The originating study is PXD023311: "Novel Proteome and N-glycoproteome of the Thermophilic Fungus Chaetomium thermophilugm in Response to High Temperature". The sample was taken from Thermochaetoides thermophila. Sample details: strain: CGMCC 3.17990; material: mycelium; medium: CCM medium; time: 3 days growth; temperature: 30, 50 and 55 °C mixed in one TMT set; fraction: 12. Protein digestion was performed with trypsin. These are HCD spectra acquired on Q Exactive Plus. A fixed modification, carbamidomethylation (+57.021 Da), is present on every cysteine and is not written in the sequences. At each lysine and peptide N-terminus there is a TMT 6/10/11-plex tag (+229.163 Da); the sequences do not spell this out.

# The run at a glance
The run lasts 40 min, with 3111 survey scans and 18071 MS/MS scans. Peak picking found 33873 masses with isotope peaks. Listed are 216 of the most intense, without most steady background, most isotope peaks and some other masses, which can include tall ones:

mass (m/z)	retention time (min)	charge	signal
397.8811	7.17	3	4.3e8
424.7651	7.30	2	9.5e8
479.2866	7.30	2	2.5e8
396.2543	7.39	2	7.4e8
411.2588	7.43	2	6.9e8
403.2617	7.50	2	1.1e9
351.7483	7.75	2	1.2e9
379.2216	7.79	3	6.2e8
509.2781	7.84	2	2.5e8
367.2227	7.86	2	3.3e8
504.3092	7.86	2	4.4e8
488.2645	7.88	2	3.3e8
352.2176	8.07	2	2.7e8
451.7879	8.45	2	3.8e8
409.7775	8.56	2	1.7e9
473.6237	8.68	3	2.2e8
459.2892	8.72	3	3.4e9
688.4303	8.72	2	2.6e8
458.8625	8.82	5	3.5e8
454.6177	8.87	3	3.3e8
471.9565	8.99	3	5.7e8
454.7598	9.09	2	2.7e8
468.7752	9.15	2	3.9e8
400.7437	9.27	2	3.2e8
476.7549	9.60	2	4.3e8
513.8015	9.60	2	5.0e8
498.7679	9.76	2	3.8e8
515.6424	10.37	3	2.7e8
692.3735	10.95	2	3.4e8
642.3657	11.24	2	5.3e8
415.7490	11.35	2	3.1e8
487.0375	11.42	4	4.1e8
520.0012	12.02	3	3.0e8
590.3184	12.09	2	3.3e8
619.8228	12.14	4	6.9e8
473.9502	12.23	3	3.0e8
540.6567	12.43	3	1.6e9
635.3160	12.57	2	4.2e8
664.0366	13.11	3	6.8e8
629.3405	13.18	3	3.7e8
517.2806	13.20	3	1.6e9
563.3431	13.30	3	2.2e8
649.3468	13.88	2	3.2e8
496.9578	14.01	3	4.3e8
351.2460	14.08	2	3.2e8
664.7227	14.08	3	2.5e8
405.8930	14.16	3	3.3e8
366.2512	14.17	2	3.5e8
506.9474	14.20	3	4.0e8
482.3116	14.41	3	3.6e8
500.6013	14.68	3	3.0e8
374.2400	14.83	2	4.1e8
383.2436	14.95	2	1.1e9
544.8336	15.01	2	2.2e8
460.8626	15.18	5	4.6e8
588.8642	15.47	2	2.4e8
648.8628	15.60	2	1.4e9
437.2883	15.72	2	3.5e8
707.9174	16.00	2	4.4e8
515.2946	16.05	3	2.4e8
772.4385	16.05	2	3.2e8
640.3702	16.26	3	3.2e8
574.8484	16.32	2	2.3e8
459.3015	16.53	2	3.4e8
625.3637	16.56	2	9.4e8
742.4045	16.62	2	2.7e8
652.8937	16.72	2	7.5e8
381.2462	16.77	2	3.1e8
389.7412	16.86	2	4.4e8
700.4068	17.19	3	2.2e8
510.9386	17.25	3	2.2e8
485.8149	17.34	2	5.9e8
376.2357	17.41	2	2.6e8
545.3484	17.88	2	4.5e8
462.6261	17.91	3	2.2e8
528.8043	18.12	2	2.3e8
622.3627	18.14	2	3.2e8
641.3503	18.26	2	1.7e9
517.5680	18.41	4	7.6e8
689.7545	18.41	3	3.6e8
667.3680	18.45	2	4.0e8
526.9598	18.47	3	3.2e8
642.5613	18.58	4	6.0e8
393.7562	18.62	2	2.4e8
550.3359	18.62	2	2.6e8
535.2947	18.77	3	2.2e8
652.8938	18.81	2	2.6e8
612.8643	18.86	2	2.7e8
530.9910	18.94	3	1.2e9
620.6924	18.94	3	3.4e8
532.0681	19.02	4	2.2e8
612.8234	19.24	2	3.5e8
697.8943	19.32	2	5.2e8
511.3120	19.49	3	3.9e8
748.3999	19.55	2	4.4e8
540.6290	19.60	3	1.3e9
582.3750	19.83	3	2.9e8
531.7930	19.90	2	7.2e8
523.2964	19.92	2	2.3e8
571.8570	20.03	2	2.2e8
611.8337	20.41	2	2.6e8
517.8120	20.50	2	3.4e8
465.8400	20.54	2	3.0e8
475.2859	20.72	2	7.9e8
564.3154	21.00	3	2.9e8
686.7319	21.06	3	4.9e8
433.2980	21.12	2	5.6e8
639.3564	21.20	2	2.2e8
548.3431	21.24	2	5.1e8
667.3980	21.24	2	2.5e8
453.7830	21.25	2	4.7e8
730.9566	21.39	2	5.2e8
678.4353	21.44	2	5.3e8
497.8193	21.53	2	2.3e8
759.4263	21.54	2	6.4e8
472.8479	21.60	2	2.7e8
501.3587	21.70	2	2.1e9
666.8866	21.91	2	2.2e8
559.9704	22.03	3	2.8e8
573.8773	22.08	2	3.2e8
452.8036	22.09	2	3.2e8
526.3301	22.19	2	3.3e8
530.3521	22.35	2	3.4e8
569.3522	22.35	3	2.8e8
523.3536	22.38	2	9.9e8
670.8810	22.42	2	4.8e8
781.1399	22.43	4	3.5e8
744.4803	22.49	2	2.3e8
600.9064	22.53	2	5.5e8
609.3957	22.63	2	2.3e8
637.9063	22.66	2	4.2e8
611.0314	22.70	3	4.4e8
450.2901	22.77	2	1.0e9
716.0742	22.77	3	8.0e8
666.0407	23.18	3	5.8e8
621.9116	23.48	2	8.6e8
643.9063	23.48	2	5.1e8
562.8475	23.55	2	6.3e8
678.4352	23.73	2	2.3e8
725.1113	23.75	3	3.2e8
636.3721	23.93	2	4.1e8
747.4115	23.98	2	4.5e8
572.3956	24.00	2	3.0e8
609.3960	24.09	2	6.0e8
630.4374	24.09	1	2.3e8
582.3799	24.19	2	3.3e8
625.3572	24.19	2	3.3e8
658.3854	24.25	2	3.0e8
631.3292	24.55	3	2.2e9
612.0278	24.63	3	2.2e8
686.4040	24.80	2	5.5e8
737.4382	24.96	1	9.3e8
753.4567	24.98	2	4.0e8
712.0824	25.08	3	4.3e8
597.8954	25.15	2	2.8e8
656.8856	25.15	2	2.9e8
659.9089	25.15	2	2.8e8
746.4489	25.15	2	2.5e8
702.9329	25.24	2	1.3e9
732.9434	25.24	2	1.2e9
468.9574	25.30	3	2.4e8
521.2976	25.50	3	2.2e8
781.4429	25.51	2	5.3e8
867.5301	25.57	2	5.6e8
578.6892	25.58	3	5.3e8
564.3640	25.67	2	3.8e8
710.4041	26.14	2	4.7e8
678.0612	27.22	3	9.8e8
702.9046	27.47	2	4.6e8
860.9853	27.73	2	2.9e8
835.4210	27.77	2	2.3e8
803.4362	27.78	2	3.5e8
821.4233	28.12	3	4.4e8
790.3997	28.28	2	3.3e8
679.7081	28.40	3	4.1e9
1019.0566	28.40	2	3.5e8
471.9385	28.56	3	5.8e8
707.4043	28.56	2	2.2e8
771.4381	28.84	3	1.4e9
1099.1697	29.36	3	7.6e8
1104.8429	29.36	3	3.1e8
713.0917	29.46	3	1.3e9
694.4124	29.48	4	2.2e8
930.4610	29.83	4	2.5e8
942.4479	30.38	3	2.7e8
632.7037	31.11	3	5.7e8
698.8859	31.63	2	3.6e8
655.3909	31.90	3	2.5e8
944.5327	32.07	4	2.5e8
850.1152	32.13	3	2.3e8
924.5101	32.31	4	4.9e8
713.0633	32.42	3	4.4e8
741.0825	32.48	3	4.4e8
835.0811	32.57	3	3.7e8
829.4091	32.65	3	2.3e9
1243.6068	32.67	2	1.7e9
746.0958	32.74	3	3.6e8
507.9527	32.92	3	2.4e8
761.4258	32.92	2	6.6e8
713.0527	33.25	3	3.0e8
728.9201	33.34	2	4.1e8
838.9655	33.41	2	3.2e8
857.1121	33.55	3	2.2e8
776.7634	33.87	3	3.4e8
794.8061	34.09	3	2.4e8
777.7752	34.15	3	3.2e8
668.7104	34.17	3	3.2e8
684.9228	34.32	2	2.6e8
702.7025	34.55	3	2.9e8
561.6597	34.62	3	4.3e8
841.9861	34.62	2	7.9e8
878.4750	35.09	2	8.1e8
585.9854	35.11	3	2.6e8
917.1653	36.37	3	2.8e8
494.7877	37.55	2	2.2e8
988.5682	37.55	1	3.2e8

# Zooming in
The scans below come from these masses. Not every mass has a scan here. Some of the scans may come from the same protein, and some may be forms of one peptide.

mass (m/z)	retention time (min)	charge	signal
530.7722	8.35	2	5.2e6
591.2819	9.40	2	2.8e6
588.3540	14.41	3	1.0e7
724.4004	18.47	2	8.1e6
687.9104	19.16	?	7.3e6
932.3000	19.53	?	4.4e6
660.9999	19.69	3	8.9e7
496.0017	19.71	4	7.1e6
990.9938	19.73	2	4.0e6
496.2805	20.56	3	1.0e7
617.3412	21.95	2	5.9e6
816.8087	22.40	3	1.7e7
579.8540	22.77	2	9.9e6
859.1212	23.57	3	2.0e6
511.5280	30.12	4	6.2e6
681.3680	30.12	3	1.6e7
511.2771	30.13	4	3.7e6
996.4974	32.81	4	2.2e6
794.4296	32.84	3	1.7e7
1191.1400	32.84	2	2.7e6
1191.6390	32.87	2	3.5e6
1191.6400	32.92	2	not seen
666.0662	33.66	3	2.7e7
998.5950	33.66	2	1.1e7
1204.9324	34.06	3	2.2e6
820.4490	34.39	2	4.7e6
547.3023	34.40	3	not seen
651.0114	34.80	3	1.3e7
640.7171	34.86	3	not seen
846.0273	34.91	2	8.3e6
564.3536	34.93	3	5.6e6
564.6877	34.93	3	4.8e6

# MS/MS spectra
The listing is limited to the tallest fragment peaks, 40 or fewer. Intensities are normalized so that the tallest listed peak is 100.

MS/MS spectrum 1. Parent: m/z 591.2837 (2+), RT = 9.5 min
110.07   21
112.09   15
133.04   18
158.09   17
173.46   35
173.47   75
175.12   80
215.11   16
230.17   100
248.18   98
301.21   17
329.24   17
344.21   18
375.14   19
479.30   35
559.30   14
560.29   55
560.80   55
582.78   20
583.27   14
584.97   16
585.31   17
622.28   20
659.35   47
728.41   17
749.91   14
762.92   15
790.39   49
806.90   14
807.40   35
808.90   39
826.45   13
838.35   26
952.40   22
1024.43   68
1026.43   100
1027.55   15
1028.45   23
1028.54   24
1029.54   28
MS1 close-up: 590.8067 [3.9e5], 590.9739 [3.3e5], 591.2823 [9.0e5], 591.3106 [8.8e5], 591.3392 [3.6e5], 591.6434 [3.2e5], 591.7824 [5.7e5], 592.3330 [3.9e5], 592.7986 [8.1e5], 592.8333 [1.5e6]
Fragment ions:
ion	m/z
y1	175.12
y5	622.28
y7	838.35
b1	344.21
b3	560.29
b4	659.35
b5	790.39
y1-NH3	158.09
y2-NH3	215.11
y3-NH3	375.14
immonium R-NH3	112.09
immonium C(cam)	133.04
whole tag	230.17
Candidate peptides:
#1 NSEVMCGR (99%)
Source protein: DNA-directed RNA polymerase subunit (CTHT_0045300, G0S9C1, Chaetomium thermophilum)

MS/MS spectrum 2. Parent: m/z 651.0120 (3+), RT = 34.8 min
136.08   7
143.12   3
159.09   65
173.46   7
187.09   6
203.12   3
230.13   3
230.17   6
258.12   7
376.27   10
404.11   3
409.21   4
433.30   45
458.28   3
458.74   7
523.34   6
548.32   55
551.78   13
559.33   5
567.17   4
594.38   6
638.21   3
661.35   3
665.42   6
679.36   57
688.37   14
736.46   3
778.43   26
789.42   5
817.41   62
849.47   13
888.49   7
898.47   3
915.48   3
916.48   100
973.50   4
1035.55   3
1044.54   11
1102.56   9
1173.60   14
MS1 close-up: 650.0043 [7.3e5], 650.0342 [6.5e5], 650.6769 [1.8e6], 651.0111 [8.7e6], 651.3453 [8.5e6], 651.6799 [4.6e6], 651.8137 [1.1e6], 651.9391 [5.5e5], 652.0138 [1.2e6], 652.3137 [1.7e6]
Fragment ions:
ion	m/z
y1	376.27
y2	433.30
y3	548.32
y4	679.36
y5	778.43
y6	849.47
y7	1035.55
b2	458.28
b3	559.33
b4	688.37
b5	817.41
b6	916.48
b7	1102.56
b8	1173.60
y4-H2O	661.35
b6-H2O	898.47
a5	789.42
a6	888.49
internal WA-CO	230.13
internal WA	258.12
immonium W	159.09
whole tag	230.17
Candidate peptides:
#1 DLTEEVWAVMDGK (99%)
Source protein: Elongation factor 3 (CTHT_0030910, G0S468, Chaetomium thermophilum)

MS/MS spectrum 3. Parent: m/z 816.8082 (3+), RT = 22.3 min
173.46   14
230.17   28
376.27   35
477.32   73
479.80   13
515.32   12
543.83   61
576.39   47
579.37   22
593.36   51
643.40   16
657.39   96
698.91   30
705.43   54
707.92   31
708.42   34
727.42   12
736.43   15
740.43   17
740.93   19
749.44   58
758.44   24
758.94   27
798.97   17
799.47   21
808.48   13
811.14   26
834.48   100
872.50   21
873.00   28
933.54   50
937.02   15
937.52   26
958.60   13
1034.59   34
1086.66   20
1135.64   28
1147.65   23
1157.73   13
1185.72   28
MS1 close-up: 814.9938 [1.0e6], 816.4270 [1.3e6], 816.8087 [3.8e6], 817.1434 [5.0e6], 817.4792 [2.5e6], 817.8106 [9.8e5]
Fragment ions:
ion	m/z
y1	376.27
y2	477.32
y3	576.39
y4	705.43
y5	834.48
y6	933.54
y7	1034.59
y8	1135.64
b4	958.60
b4²⁺	479.80
b5²⁺	515.32
b6	1086.66
b6²⁺	543.83
b7	1185.72
b7²⁺	593.36
b8²⁺	657.39
b9²⁺	707.92
b10²⁺	758.44
b12²⁺	872.50
b13²⁺	937.02
b9-H2O²⁺	698.91
b10-H2O²⁺	749.44
b11-H2O²⁺	798.97
a7	1157.73
prec-NH3³⁺	811.14
whole tag	230.17
b9²⁺ 13C	708.42
b10²⁺ 13C	758.94
b11-H2O²⁺ 13C	799.47
b12²⁺ 13C	873.00
b13²⁺ 13C	937.52
Candidate peptides:
#1 KLEEAGVQTTVEEVTK (99%)
Source protein: Elongation factor 3 (CTHT_0030910, G0S468, Chaetomium thermophilum)

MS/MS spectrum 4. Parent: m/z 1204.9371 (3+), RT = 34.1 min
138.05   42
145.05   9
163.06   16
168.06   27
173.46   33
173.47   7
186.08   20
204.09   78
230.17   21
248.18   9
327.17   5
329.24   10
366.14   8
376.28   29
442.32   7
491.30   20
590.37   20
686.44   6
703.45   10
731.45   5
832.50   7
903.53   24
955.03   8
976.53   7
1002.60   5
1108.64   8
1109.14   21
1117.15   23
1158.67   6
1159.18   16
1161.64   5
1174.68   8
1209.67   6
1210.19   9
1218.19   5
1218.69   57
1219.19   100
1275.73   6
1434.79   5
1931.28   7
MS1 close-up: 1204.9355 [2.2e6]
Fragment ions:
ion	m/z
y1	376.28
y2	491.30
y3	590.37
y4	703.45
y5	832.50
y6	903.53
y7	1002.60
y9	1174.68
y10	1275.73
b1	329.24
b2	442.32
b5	731.45
HexNAc fragment oxonium	138.05
HexNAc-2H2O oxonium	168.06
HexNAc-H2O oxonium	186.08
HexNAc oxonium	204.09
HexHexNAc oxonium	366.14
Y0²⁺	1117.15
Y1²⁺	1218.69
whole tag	230.17
Y1²⁺ 13C	1219.19
Candidate peptides:
#1 VLSTTN[+1378.4757]LTATVAELVDK via the M+1 peak (90%)
Source protein: Heat shock protein 70-like protein (CTHT_0015230, G0S1X9, Chaetomium thermophilum)

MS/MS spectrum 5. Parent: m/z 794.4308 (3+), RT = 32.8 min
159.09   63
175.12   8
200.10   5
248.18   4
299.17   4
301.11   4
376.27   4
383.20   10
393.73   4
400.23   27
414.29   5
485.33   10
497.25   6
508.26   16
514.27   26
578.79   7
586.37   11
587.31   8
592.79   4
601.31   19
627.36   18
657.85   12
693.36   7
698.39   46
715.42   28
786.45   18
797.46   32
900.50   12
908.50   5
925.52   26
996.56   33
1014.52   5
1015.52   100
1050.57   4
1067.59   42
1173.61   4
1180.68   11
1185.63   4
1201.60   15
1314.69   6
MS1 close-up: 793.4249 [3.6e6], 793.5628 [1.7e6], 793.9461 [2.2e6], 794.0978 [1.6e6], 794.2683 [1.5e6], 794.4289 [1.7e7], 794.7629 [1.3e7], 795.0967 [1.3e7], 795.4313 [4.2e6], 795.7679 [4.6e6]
Fragment ions:
ion	m/z
y1	175.12
y3	400.23
y4	514.27
y5	627.36
y6	698.39
y7	797.46
y8	925.52
y9	996.56
y10	1067.59
y11	1180.68
b2	414.29
b3	485.33
b4	586.37
b5	715.42
b6	786.45
b7	900.50
b8	1015.52
b9	1201.60
b10	1314.69
y3-NH3	383.20
y4-NH3	497.25
y8-NH3	908.50
y10-NH3	1050.57
a9	1173.61
internal AQ	200.10
internal AQV	299.17
internal AND	301.11
immonium W	159.09
Candidate peptides:
#1 ALATEANDWLAAQVALNPQR (99%)
Source protein: Amidohydrolase-related domain-containing protein (CTHT_0064560, G0SEQ2, Chaetomium thermophilum)

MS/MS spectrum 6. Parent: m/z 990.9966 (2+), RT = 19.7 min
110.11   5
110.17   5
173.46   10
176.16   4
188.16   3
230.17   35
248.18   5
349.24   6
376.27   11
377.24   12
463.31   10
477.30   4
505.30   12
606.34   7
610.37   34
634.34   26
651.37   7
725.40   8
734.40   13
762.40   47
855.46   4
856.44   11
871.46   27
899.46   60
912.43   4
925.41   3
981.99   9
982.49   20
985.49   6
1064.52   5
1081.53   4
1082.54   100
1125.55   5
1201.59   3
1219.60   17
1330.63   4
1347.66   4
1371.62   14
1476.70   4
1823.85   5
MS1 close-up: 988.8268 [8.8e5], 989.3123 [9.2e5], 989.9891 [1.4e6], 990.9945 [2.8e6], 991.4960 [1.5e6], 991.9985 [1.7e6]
Fragment ions:
ion	m/z
y1	376.27
y2	463.31
y3	610.37
y4	725.40
y5	856.44
y6	985.49
y7	1082.54
y8	1219.60
y9	1347.66
y10	1476.70
b1	377.24
b2	505.30
b3	634.34
b4	762.40
b5	899.46
b7	1125.55
b9	1371.62
y7-H2O	1064.52
y8-H2O	1201.59
y9-NH3	1330.63
a1	349.24
a2	477.30
a3	606.34
a4	734.40
a5	871.46
prec-H2O²⁺	981.99
prec-NH3²⁺	982.49
whole tag	230.17
Candidate peptides:
#1 FQEQHPEMDFSK (99%)
Source protein: Nuclear movement protein nudC (CTHT_0060780, G0SF47, Chaetomium thermophilum)

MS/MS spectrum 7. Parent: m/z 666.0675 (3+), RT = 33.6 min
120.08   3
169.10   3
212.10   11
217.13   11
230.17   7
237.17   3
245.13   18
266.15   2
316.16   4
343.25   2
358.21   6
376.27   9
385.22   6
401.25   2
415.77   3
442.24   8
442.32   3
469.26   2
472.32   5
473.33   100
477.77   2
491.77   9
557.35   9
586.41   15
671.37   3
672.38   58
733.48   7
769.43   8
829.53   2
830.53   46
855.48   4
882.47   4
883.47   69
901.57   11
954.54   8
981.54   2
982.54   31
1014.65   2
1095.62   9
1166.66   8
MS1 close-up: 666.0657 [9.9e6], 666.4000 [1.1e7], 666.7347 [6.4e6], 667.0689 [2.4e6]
Fragment ions:
ion	m/z
y1	376.27
y2	473.33
y2²⁺	237.17
y3	586.41
y4	733.48
y5	830.53
y5²⁺	415.77
y6	901.57
y7	1014.65
b1	343.25
b2	442.32
b3	557.35
b4	672.38
b5	769.43
b6	883.47
b7	982.54
b8	1095.62
b9	1166.66
a6	855.48
a7	954.54
internal AP	169.10
internal PN	212.10
internal PF-CO	217.13
internal PF	245.13
internal APF	316.16
internal PFL	358.21
immonium F	120.08
whole tag	230.17
Candidate peptides:
#1 LVDDPNVIAPFLPK (99%)
Source protein: Elongation factor 3 (CTHT_0030910, G0S468, Chaetomium thermophilum)

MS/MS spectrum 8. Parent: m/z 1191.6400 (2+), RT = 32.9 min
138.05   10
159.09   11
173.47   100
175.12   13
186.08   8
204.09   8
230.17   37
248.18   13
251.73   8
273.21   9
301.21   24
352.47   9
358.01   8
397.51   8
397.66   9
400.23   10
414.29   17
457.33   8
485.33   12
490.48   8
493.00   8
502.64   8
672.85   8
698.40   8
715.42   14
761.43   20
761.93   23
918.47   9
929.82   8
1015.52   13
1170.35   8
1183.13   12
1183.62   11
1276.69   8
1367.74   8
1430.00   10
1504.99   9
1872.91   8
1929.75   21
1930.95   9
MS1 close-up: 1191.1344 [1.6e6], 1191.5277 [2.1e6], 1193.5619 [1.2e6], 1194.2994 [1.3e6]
Fragment ions:
ion	m/z
y1	175.12
y3	400.23
y6	698.40
b1	301.21
b2	414.29
b3	485.33
b5	715.42
b8	1015.52
a1	273.21
a3	457.33
immonium W	159.09
whole tag	230.17
Candidate peptides:
#1 ALATEANDWLAAQVALNPQR via the M+1 peak (80%)
#2 ALATEANDWLAAQ[+0.9840]VALNPQR (5%)
Source protein: Amidohydrolase-related domain-containing protein (CTHT_0064560, G0SEQ2, Chaetomium thermophilum)

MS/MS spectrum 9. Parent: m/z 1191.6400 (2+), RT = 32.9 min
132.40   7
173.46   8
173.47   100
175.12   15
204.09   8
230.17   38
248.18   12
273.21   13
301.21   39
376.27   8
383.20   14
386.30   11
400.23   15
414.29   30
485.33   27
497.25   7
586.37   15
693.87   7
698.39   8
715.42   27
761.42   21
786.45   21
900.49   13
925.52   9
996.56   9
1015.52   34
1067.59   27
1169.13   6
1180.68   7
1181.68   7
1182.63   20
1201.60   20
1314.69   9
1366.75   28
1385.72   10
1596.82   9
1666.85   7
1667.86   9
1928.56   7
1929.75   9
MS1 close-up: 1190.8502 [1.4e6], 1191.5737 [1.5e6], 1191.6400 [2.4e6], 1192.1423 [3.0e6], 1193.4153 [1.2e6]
Fragment ions:
ion	m/z
y1	175.12
y3	400.23
y6	698.39
y8	925.52
y9	996.56
y10	1067.59
y11	1180.68
y12	1366.75
y15	1666.85
b1	301.21
b2	414.29
b3	485.33
b4	586.37
b5	715.42
b6	786.45
b7	900.49
b8	1015.52
b9	1201.60
b10	1314.69
b11	1385.72
y3-NH3	383.20
y4-NH3	497.25
a1	273.21
a2	386.30
prec-NH3²⁺	1182.63
whole tag	230.17
y11 13C	1181.68
y15 13C	1667.86
Candidate peptides:
#1 ALATEANDWLAAQVALNPQR via the M+1 peak (99%)
Source protein: Amidohydrolase-related domain-containing protein (CTHT_0064560, G0SEQ2, Chaetomium thermophilum)

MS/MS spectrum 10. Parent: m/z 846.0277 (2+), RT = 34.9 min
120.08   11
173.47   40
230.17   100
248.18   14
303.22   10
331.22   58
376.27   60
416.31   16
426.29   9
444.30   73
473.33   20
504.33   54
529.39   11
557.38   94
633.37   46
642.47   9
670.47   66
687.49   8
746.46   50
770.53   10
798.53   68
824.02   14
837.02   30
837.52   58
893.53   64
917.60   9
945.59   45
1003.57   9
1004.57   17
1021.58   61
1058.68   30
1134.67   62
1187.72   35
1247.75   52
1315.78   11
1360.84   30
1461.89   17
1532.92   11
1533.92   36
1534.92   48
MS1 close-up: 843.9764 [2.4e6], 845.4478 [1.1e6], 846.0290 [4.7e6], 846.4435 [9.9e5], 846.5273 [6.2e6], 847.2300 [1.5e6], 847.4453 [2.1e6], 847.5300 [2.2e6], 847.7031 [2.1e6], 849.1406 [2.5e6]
Fragment ions:
ion	m/z
y1	376.27
y2	504.33
y3	633.37
y4	746.46
y5	893.53
y6	1021.58
y7	1134.67
y8	1247.75
y9	1360.84
b1	331.22
b2	444.30
b3	557.38
b4	670.47
b5	798.53
b6	945.59
b7	1058.68
b8	1187.72
b9	1315.78
y6-H2O	1003.57
y6-NH3	1004.57
b2-H2O	426.29
a1	303.22
a2	416.31
a3	529.39
a4	642.47
a5	770.53
a6	917.60
prec-H2O²⁺	837.02
prec-NH3²⁺	837.52
immonium F	120.08
whole tag	230.17
Candidate peptides:
#1 TILLQFLEQK (99%)
Source protein: GRIP domain-containing protein (CTHT_0011310, G0S0U9, Chaetomium thermophilum)

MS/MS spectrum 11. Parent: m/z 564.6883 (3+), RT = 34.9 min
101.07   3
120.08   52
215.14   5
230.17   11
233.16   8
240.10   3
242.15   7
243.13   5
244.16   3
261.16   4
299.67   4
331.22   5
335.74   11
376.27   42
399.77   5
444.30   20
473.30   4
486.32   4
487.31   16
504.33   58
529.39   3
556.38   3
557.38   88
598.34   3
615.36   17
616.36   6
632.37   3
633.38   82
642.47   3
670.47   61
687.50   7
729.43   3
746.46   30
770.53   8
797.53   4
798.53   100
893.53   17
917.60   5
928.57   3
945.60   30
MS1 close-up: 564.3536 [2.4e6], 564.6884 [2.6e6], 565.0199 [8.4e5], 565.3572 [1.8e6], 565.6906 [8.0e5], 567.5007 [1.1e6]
Fragment ions:
ion	m/z
y1	376.27
y2	504.33
y3	633.38
y4	746.46
y5	893.53
b1	331.22
b2	444.30
b3	557.38
b4	670.47
b5	798.53
b6	945.60
y2-H2O	486.32
y2-NH3	487.31
y2-NH3²⁺	244.16
y3-H2O	615.36
y4-NH3	729.43
b6-NH3	928.57
a3	529.39
a4	642.47
a5	770.53
a6	917.60
internal LE-CO	215.14
internal FL-CO	233.16
internal LQ	242.15
internal LE	243.13
internal FL	261.16
immonium Q	101.07
immonium F	120.08
whole tag	230.17
Candidate peptides:
#1 TILLQFLEQK via the M+1 peak (99%)
Source protein: GRIP domain-containing protein (CTHT_0011310, G0S0U9, Chaetomium thermophilum)

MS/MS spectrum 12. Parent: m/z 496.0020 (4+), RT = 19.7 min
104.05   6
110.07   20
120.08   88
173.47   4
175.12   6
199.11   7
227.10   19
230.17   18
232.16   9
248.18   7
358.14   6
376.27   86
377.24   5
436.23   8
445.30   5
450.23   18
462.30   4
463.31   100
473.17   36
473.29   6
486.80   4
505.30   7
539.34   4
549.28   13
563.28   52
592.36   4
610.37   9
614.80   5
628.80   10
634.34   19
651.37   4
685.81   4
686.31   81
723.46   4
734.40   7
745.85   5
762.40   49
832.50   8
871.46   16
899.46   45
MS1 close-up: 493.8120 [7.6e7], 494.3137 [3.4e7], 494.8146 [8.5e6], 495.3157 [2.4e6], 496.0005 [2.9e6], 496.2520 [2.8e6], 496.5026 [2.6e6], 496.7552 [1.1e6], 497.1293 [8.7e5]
Same neutral mass as scan 6, at another charge and at about the same time. Shared peaks include scan 6's b1, b2, b3, b4, b5, y1, y2 and y3.
Fragment ions:
ion	m/z
y1	376.27
y2	463.31
y2²⁺	232.16
y3	610.37
b1	377.24
b2	505.30
b3	634.34
b4	762.40
b5	899.46
b5²⁺	450.23
b7²⁺	563.28
b8²⁺	628.80
b9²⁺	686.31
y2-H2O	445.30
y3-H2O	592.36
a4	734.40
a5	871.46
internal PE-CO	199.11
internal PE	227.10
internal PEM	358.14
internal PEMD	473.17
immonium M	104.05
immonium H	110.07
immonium F	120.08
whole tag	230.17
Candidate peptides:
#1 FQEQHPEMDFSK (99%)
Source protein: Nuclear movement protein nudC (CTHT_0060780, G0SF47, Chaetomium thermophilum)

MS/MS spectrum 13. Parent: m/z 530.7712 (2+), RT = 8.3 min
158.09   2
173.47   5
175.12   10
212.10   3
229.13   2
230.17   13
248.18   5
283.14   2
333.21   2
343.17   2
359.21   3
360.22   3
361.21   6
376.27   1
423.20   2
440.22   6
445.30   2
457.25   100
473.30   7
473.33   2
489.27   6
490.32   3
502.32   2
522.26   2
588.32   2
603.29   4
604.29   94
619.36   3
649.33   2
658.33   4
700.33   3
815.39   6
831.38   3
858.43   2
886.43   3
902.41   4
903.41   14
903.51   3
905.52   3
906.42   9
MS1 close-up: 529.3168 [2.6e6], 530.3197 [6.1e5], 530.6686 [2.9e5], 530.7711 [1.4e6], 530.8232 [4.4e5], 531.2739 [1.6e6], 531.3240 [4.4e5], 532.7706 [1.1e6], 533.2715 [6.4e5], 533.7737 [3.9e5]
Fragment ions:
ion	m/z
y1	175.12
y4	457.25
y4²⁺	229.13
y6	700.33
b1	361.21
b2	489.27
b3	604.29
b5	815.39
b6	886.43
y1-NH3	158.09
y3-NH3	343.17
y4-NH3	440.22
a1	333.21
a6	858.43
prec-NH3²⁺	522.26
internal PN	212.10
internal PNA	283.14
whole tag	230.17
Candidate peptides:
#1 MQDPNAR (95%)
Source protein: Putative transport protein (CTHT_0049650, G0SBB7, Chaetomium thermophilum)

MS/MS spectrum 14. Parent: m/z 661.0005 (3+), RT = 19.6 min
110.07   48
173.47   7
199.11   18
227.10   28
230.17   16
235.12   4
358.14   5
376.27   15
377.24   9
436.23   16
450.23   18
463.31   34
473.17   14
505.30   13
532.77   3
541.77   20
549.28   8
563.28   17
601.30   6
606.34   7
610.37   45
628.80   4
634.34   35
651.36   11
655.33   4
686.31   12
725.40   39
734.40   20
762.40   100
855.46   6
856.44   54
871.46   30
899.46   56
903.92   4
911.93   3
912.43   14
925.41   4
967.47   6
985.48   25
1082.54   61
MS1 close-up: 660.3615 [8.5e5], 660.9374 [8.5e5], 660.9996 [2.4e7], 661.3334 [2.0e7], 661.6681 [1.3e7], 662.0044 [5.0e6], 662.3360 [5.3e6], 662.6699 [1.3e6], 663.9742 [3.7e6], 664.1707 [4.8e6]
Same neutral mass as scan 12, at another charge and at about the same time. Recurring here: that scan's b5, b5²⁺, b7²⁺, b8²⁺, b9²⁺, y1, y2 and y3.
Fragment ions:
ion	m/z
y1	376.27
y2	463.31
y3	610.37
y4	725.40
y5	856.44
y6	985.48
y7	1082.54
y7²⁺	541.77
b1	377.24
b2	505.30
b3	634.34
b4	762.40
b5	899.46
b5²⁺	450.23
b7²⁺	563.28
b8²⁺	628.80
b9²⁺	686.31
y6-H2O	967.47
y7-H2O²⁺	532.77
y8-H2O²⁺	601.30
a3	606.34
a4	734.40
a5	871.46
prec-NH3³⁺	655.33
internal PE-CO	199.11
internal PE	227.10
internal HP	235.12
internal PEM	358.14
internal PEMD	473.17
immonium H	110.07
whole tag	230.17
Candidate peptides:
#1 FQEQHPEMDFSK (99%)
Source protein: Nuclear movement protein nudC (CTHT_0060780, G0SF47, Chaetomium thermophilum)

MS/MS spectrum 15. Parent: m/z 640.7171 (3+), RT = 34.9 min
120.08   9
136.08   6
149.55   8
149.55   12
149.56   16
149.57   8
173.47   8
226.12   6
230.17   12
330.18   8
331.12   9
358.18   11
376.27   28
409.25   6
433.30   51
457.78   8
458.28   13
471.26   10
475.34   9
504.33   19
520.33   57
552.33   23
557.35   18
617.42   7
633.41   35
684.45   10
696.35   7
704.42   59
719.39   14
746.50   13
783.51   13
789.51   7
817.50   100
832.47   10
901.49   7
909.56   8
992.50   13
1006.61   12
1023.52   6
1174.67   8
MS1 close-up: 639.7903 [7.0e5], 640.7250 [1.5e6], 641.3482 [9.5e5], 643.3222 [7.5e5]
Fragment ions:
ion	m/z
y1	376.27
y2	433.30
y3	520.33
y4	633.41
y5	746.50
y6	909.56
y7	1006.61
y8²⁺	552.33
b2	458.28
b3	557.35
b4	704.42
b5	817.50
b8	1174.67
a5	789.51
internal PPY	358.18
internal LPPY	471.26
immonium F	120.08
immonium Y	136.08
whole tag	230.17
Candidate peptides:
#1 VEVFLPPYLLSGK (90%)
Source protein: Glyoxal oxidase-like protein (CTHT_0053960, G0SBL0, Chaetomium thermophilum)

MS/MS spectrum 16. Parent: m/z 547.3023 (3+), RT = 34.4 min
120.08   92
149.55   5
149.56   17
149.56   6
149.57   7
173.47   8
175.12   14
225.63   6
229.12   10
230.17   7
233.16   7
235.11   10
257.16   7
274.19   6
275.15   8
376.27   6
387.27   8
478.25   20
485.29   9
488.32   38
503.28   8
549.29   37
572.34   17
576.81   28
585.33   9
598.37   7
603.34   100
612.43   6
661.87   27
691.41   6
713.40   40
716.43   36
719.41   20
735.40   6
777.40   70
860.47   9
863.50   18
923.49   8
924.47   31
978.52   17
Fragment ions:
ion	m/z
y1	175.12
y2	274.19
y3	387.27
y4	488.32
y5	603.34
y6	716.43
y7	863.50
y8	978.52
b2	478.25
b3	549.29
b5	777.40
b6	924.47
y2-NH3	257.16
y5-H2O	585.33
b3-CH4SO	485.29
b4-CH4SO	598.37
b5-CH4SO	713.40
b6-CH4SO	860.47
internal LD	229.12
immonium F	120.08
whole tag	230.17
Candidate peptides:
#1 M[+15.9949]TALDFIDTIVR (99%)
Source protein: Elongation factor 3 (CTHT_0030910, G0S468, Chaetomium thermophilum)

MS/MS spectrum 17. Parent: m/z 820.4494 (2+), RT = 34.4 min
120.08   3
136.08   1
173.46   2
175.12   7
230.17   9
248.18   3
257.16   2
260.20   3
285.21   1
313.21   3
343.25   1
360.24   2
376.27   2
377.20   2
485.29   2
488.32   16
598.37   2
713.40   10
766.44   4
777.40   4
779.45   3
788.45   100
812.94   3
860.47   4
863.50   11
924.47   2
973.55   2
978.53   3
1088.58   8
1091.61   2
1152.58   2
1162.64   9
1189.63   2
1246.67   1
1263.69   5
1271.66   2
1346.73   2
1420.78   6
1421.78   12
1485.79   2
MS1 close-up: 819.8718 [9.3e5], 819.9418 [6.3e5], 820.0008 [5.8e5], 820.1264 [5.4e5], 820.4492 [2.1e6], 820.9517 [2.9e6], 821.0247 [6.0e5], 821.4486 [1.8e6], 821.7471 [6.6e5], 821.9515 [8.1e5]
The same neutral mass as scan 16, at another charge and at about the same time. The peaks in common include scan 16's b5, b6, y1, y4, y7 and y8.
Fragment ions:
ion	m/z
y1	175.12
y4	488.32
y7	863.50
y8	978.53
y9	1091.61
y10	1162.64
y11	1263.69
b1	377.20
b5	777.40
b6	924.47
b8	1152.58
y2-NH3	257.16
y11-NH3	1246.67
b3-CH4SO	485.29
b4-CH4SO	598.37
b5-CH4SO	713.40
b6-CH4SO	860.47
b7-CH4SO	973.55
b8-CH4SO	1088.58
b9-CH4SO	1189.63
prec-CH4SO²⁺	788.45
immonium F	120.08
whole tag	230.17
Candidate peptides:
#1 M[+15.9949]TALDFIDTIVR (99%)
Source protein: Elongation factor 3 (CTHT_0030910, G0S468, Chaetomium thermophilum)

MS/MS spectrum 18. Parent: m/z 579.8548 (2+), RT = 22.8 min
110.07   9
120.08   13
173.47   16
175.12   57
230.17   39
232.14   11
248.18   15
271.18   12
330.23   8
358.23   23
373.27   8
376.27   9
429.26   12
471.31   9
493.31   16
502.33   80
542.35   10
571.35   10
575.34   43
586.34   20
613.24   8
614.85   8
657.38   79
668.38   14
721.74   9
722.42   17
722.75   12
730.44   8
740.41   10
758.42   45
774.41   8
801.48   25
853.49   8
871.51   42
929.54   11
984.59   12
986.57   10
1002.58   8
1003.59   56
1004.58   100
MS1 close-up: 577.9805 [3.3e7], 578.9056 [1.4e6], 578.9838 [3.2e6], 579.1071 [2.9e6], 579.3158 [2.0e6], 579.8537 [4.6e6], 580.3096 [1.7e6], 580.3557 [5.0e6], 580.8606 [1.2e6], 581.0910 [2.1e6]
Fragment ions:
ion	m/z
y1	175.12
y4	502.33
y6	730.44
y7	801.48
b1	358.23
b2	429.26
b3	542.35
b4	657.38
b5	758.42
b6	871.51
b7	984.59
y2-NH3	271.18
b5-H2O	740.41
b6-H2O	853.49
a1	330.23
prec-NH3²⁺	571.35
whole tag	230.17
Candidate peptides:
#1 QALDTLIR (99%)
Source protein: Elongation factor 3 (CTHT_0030910, G0S468, Chaetomium thermophilum)

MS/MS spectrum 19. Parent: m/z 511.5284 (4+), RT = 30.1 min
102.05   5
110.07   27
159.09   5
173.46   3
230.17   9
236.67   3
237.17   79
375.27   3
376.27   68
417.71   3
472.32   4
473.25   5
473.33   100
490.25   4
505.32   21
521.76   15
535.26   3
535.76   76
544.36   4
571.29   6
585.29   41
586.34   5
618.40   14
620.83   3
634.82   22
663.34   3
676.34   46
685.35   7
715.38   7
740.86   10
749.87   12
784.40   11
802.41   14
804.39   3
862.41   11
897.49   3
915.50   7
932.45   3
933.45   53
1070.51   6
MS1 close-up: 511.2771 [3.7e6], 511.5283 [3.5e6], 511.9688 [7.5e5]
Fragment ions:
ion	m/z
y1	376.27
y2	473.33
y2²⁺	237.17
y3	544.36
b2	490.25
b4	862.41
b5	933.45
b6	1070.51
b6²⁺	535.76
b7²⁺	585.29
b8²⁺	634.82
b9²⁺	685.35
b10²⁺	749.87
b10-H2O²⁺	740.86
immonium E	102.05
immonium H	110.07
immonium W	159.09
whole tag	230.17
Candidate peptides:
#1 MEWWAHVVTEAPK via the M+1 peak (99%)
Source protein: Nuclear movement protein nudC (CTHT_0060780, G0SF47, Chaetomium thermophilum)

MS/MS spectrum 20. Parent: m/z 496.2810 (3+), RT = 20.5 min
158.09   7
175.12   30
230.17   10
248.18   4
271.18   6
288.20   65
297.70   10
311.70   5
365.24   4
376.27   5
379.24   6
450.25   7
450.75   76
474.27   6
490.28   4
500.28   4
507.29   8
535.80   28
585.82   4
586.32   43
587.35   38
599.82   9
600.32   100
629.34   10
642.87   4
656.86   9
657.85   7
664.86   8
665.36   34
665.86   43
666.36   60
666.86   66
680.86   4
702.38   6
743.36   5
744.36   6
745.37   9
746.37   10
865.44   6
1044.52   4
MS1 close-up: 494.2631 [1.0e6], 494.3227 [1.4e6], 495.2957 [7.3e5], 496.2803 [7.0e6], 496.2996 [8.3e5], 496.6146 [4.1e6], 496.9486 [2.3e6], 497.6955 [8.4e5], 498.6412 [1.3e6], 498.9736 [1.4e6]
Fragment ions: none made
Candidate peptides: no peptide assigned

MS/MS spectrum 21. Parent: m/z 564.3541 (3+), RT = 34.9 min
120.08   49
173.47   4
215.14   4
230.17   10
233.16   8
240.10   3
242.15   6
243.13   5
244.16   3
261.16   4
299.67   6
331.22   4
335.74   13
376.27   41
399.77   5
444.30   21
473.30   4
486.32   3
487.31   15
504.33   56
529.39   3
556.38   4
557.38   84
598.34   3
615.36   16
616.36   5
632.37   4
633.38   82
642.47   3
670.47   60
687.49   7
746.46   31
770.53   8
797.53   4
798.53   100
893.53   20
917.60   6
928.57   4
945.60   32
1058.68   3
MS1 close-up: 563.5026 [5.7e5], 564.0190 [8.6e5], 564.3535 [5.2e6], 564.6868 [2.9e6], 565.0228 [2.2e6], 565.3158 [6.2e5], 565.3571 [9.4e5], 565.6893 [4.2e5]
Same neutral mass as scan 10, at another charge and at about the same time. The peaks in common include that scan's b5, b6, b7, y1, y2, y3, y4 and y5.
Fragment ions:
ion	m/z
y1	376.27
y2	504.33
y3	633.38
y4	746.46
y5	893.53
b1	331.22
b2	444.30
b3	557.38
b4	670.47
b5	798.53
b6	945.60
b7	1058.68
y2-H2O	486.32
y2-NH3	487.31
y2-NH3²⁺	244.16
y3-H2O	615.36
b6-NH3	928.57
a3	529.39
a4	642.47
a5	770.53
a6	917.60
internal LE-CO	215.14
internal FL-CO	233.16
internal LQ	242.15
internal LE	243.13
internal FL	261.16
immonium F	120.08
whole tag	230.17
Candidate peptides:
#1 TILLQFLEQK (99%)
Source protein: GRIP domain-containing protein (CTHT_0011310, G0S0U9, Chaetomium thermophilum)

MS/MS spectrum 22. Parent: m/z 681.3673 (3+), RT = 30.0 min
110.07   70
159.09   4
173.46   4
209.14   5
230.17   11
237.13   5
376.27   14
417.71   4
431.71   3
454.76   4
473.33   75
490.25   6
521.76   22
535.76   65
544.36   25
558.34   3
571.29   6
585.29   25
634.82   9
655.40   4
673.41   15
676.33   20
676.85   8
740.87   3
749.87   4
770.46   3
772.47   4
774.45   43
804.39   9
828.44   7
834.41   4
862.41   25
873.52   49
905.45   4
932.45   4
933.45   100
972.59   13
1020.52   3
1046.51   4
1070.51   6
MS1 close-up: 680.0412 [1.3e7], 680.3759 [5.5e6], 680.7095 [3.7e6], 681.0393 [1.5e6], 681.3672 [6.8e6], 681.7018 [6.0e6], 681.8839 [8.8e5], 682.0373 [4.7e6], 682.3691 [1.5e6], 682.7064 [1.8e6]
Fragment ions:
ion	m/z
y1	376.27
y2	473.33
y3	544.36
y4	673.41
y5	774.45
y6	873.52
y7	972.59
b2	490.25
b3	676.33
b4	862.41
b5	933.45
b6	1070.51
b6²⁺	535.76
b7²⁺	585.29
b8²⁺	634.82
b10²⁺	749.87
y4-H2O	655.40
b10-H2O²⁺	740.87
a4	834.41
a5	905.45
internal HV-CO	209.14
internal HV	237.13
immonium H	110.07
immonium W	159.09
whole tag	230.17
Candidate peptides:
#1 MEWWAHVVTEAPK (99%)
Source protein: Nuclear movement protein nudC (CTHT_0060780, G0SF47, Chaetomium thermophilum)

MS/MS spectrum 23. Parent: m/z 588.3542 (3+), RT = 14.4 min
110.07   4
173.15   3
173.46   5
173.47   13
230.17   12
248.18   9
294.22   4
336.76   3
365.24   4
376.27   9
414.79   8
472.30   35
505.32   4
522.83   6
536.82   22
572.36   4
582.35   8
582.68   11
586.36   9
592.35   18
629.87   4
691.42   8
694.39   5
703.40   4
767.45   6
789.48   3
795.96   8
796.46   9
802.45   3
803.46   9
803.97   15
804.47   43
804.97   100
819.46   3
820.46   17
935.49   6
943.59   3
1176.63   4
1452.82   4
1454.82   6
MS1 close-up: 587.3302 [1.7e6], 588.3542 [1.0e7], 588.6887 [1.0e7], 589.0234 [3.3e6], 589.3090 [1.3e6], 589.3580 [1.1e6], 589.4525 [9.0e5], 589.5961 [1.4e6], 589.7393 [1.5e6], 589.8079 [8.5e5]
Fragment ions:
ion	m/z
y1	376.27
y4	820.46
y7	1176.63
b1²⁺	294.22
b4	943.59
b4²⁺	472.30
b7²⁺	694.39
y4-H2O	802.45
prec-H2O³⁺	582.35
prec-NH3³⁺	582.68
whole tag	230.17
Candidate peptides:
#1 KINEQCRK (25%)
Source protein: DNA-directed RNA polymerase subunit (CTHT_0045300, G0S9C1, Chaetomium thermophilum), if the peptide is right

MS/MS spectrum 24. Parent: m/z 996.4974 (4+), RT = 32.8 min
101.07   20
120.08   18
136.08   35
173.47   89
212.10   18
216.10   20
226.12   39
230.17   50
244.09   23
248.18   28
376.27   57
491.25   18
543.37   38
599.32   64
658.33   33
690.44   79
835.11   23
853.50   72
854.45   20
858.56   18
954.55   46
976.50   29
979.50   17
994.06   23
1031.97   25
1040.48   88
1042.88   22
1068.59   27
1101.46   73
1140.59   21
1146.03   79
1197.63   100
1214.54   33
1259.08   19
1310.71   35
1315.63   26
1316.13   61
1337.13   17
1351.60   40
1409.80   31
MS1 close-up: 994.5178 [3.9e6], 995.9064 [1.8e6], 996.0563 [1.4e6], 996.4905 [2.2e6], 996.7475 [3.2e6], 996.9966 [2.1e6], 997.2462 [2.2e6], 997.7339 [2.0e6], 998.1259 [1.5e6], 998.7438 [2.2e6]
Fragment ions:
ion	m/z
y5	491.25
y10	1101.46
y11	1214.54
y12	1351.60
y19²⁺	1040.48
y21²⁺	1146.03
b3	543.37
b4	690.44
b5	853.50
b6	954.55
b7	1068.59
b8	1197.63
b9	1310.71
b10	1409.80
y19-NH3²⁺	1031.97
internal PN	212.10
internal TN	216.10
internal PQ	226.12
internal NE	244.09
immonium Q	101.07
immonium F	120.08
immonium Y	136.08
whole tag	230.17
Candidate peptides:
#1 LSLFYTNEIVGPQPNPGVNDFVHIGCYTEGTTGR via the M+1 peak (85%)
Source protein: Glyoxal oxidase-like protein (CTHT_0053960, G0SBL0, Chaetomium thermophilum)

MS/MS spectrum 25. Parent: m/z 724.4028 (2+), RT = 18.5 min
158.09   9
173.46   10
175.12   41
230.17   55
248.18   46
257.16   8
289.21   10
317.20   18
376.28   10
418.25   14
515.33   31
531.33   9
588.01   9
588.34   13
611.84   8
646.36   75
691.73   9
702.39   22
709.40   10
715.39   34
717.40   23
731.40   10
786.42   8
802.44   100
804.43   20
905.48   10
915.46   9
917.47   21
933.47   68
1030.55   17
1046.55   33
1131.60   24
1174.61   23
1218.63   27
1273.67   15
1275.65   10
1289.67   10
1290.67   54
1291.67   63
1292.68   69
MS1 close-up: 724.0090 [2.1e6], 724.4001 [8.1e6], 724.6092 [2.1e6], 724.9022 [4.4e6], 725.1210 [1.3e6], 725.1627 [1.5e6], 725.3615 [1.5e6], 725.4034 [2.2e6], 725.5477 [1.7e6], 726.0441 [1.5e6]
Fragment ions:
ion	m/z
y1	175.12
y4	515.33
y6	731.40
y7	802.44
y8	917.47
y9	1030.55
y10	1131.60
b1	317.20
b2	418.25
b3	531.33
b4	646.36
b5	717.40
b6	804.43
b7	933.47
b8	1046.55
b9	1174.61
y1-NH3	158.09
y2-NH3	257.16
b6-H2O	786.42
b7-H2O	915.46
a1	289.21
a7	905.48
prec-H2O²⁺	715.39
whole tag	230.17
Candidate peptides:
#1 STLDASELQVR (99%)
Source protein: GRIP domain-containing protein (CTHT_0011310, G0S0U9, Chaetomium thermophilum)

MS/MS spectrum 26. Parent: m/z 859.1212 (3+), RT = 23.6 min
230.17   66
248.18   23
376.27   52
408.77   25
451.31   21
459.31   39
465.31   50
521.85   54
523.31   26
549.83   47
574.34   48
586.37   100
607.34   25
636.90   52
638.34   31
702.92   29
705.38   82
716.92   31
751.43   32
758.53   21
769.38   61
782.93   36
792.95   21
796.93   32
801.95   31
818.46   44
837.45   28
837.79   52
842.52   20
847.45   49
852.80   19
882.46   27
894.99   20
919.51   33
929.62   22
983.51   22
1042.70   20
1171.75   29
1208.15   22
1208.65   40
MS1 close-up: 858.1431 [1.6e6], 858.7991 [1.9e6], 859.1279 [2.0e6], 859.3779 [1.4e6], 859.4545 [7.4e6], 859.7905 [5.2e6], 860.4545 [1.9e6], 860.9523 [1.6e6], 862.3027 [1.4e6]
Fragment ions:
ion	m/z
y1	376.27
y2	523.31
y3	638.34
y4	769.38
y5	882.46
y6	983.51
b4²⁺	408.77
b5	929.62
b5²⁺	465.31
b6	1042.70
b6²⁺	521.85
b7	1171.75
b7²⁺	586.37
b8²⁺	636.90
b9²⁺	716.92
b10²⁺	796.93
b11²⁺	847.45
y2-CH4SO	459.31
y3-CH4SO	574.34
y4-CH4SO	705.38
y5-CH4SO	818.46
y6-CH4SO	919.51
b12-H2O²⁺	894.99
prec-CH4SO³⁺	837.79
whole tag	230.17
Candidate peptides:
#1 KAGTLLETCCTIMDM[+15.9949]K (99%)
Source protein: CRAL-TRIO domain-containing protein (CTHT_0016350, G0S286, Chaetomium thermophilum)

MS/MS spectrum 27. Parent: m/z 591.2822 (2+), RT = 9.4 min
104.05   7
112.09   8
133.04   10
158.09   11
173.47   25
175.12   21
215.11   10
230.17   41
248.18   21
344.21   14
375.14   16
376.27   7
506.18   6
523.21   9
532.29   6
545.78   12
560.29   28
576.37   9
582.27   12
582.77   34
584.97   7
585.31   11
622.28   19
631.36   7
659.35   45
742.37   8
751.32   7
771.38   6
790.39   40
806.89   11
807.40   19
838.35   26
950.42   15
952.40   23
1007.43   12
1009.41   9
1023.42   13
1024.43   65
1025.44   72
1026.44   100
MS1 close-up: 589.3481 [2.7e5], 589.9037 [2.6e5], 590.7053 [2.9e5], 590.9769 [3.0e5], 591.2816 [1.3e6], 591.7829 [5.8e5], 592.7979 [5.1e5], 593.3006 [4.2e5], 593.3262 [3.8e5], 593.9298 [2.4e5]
Same precursor as scan 1 and at about the same time. Shared peaks include scan 1's b1, b3, b4, b5, y1, y5 and y7.
Fragment ions:
ion	m/z
y1	175.12
y4	523.21
y5	622.28
y6	751.32
y7	838.35
b1	344.21
b3	560.29
b4	659.35
b5	790.39
b6	950.42
y1-NH3	158.09
y2-NH3	215.11
y3-NH3	375.14
y4-NH3	506.18
a3	532.29
a4	631.36
prec-H2O²⁺	582.27
prec-NH3²⁺	582.77
immonium M	104.05
immonium R-NH3	112.09
immonium C(cam)	133.04
whole tag	230.17
Candidate peptides:
#1 NSEVMCGR (99%)
Source protein: DNA-directed RNA polymerase subunit (CTHT_0045300, G0S9C1, Chaetomium thermophilum)

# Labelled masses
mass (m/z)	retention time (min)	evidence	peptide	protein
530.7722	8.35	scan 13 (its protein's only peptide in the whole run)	MQDPNAR	Putative transport protein (G0SBB7) (rests on one peptide)
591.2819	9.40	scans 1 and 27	NSEVMCGR	DNA-directed RNA polymerase subunit (G0S9C1)
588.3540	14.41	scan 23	KINEQCRK (only a guess)	DNA-directed RNA polymerase subunit (G0S9C1), if the peptide is right
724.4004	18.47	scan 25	STLDASELQVR	GRIP domain-containing protein (G0S0U9)
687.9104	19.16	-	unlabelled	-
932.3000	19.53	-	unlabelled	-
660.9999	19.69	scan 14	FQEQHPEMDFSK	Nuclear movement protein nudC (G0SF47)
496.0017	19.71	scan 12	FQEQHPEMDFSK	Nuclear movement protein nudC (G0SF47)
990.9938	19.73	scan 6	FQEQHPEMDFSK	Nuclear movement protein nudC (G0SF47)
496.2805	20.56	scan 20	unlabelled	-
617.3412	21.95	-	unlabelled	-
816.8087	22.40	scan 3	KLEEAGVQTTVEEVTK	Elongation factor 3 (G0S468)
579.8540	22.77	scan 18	QALDTLIR	Elongation factor 3 (G0S468)
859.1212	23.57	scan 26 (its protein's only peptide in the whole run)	KAGTLLETCCTIMDM[+15.9949]K	CRAL-TRIO domain-containing protein (G0S286) (rests on one peptide)
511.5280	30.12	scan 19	MEWWAHVVTEAPK via the M+1 peak	Nuclear movement protein nudC (G0SF47)
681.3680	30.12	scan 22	MEWWAHVVTEAPK	Nuclear movement protein nudC (G0SF47)
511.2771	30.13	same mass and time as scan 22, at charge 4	MEWWAHVVTEAPK	Nuclear movement protein nudC (G0SF47)
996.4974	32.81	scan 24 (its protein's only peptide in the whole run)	LSLFYTNEIVGPQPNPGVNDFVHIGCYTEGTTGR via the M+1 peak	Glyoxal oxidase-like protein (G0SBL0) (rests on one peptide)
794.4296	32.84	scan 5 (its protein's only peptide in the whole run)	ALATEANDWLAAQVALNPQR	Amidohydrolase-related domain-containing protein (G0SEQ2) (rests on one peptide)
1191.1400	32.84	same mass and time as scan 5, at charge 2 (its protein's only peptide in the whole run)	ALATEANDWLAAQVALNPQR	Amidohydrolase-related domain-containing protein (G0SEQ2) (rests on one peptide)
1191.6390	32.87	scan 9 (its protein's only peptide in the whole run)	ALATEANDWLAAQVALNPQR via the M+1 peak	Amidohydrolase-related domain-containing protein (G0SEQ2) (rests on one peptide)
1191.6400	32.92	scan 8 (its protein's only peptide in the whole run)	ALATEANDWLAAQVALNPQR via the M+1 peak (uncertain)	Amidohydrolase-related domain-containing protein (G0SEQ2) (rests on one peptide)
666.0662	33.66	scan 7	LVDDPNVIAPFLPK	Elongation factor 3 (G0S468)
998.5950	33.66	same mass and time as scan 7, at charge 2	LVDDPNVIAPFLPK	Elongation factor 3 (G0S468)
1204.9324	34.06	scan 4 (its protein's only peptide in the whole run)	VLSTTN[+1378.4757]LTATVAELVDK via the M+1 peak	Heat shock protein 70-like protein (G0S1X9) (rests on one peptide)
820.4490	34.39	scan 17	M[+15.9949]TALDFIDTIVR	Elongation factor 3 (G0S468)
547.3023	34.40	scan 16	M[+15.9949]TALDFIDTIVR	Elongation factor 3 (G0S468)
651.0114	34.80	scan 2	DLTEEVWAVMDGK	Elongation factor 3 (G0S468)
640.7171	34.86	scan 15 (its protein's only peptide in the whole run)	VEVFLPPYLLSGK	Glyoxal oxidase-like protein (G0SBL0) (rests on one peptide)
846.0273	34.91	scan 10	TILLQFLEQK	GRIP domain-containing protein (G0S0U9)
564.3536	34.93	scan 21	TILLQFLEQK	GRIP domain-containing protein (G0S0U9)
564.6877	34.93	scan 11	TILLQFLEQK via the M+1 peak	GRIP domain-containing protein (G0S0U9)

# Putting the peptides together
- Scans 2, 3, 7, 16, 17 and 18: 5 peptides of Elongation factor 3 (CTHT_0030910, G0S468, Chaetomium thermophilum). These scans cover residues 160-171, 289-302, 325-332, 529-544 and 977-989 of its 1062 residues.
- Scans 6, 12, 14, 19 and 22: 2 peptides of Nuclear movement protein nudC (CTHT_0060780, G0SF47, Chaetomium thermophilum). These scans cover residues 132-144 and 197-208 of its 212 residues.
- Scans 10, 11, 21 and 25: 2 peptides of GRIP domain-containing protein (CTHT_0011310, G0S0U9, Chaetomium thermophilum). These scans cover residues 996-1006 and 1081-1090 of its 1110 residues.
- Scans 15 and 24: 2 peptides of Glyoxal oxidase-like protein (CTHT_0053960, G0SBL0, Chaetomium thermophilum). These scans cover residues 121-154 and 980-992 of its 1111 residues.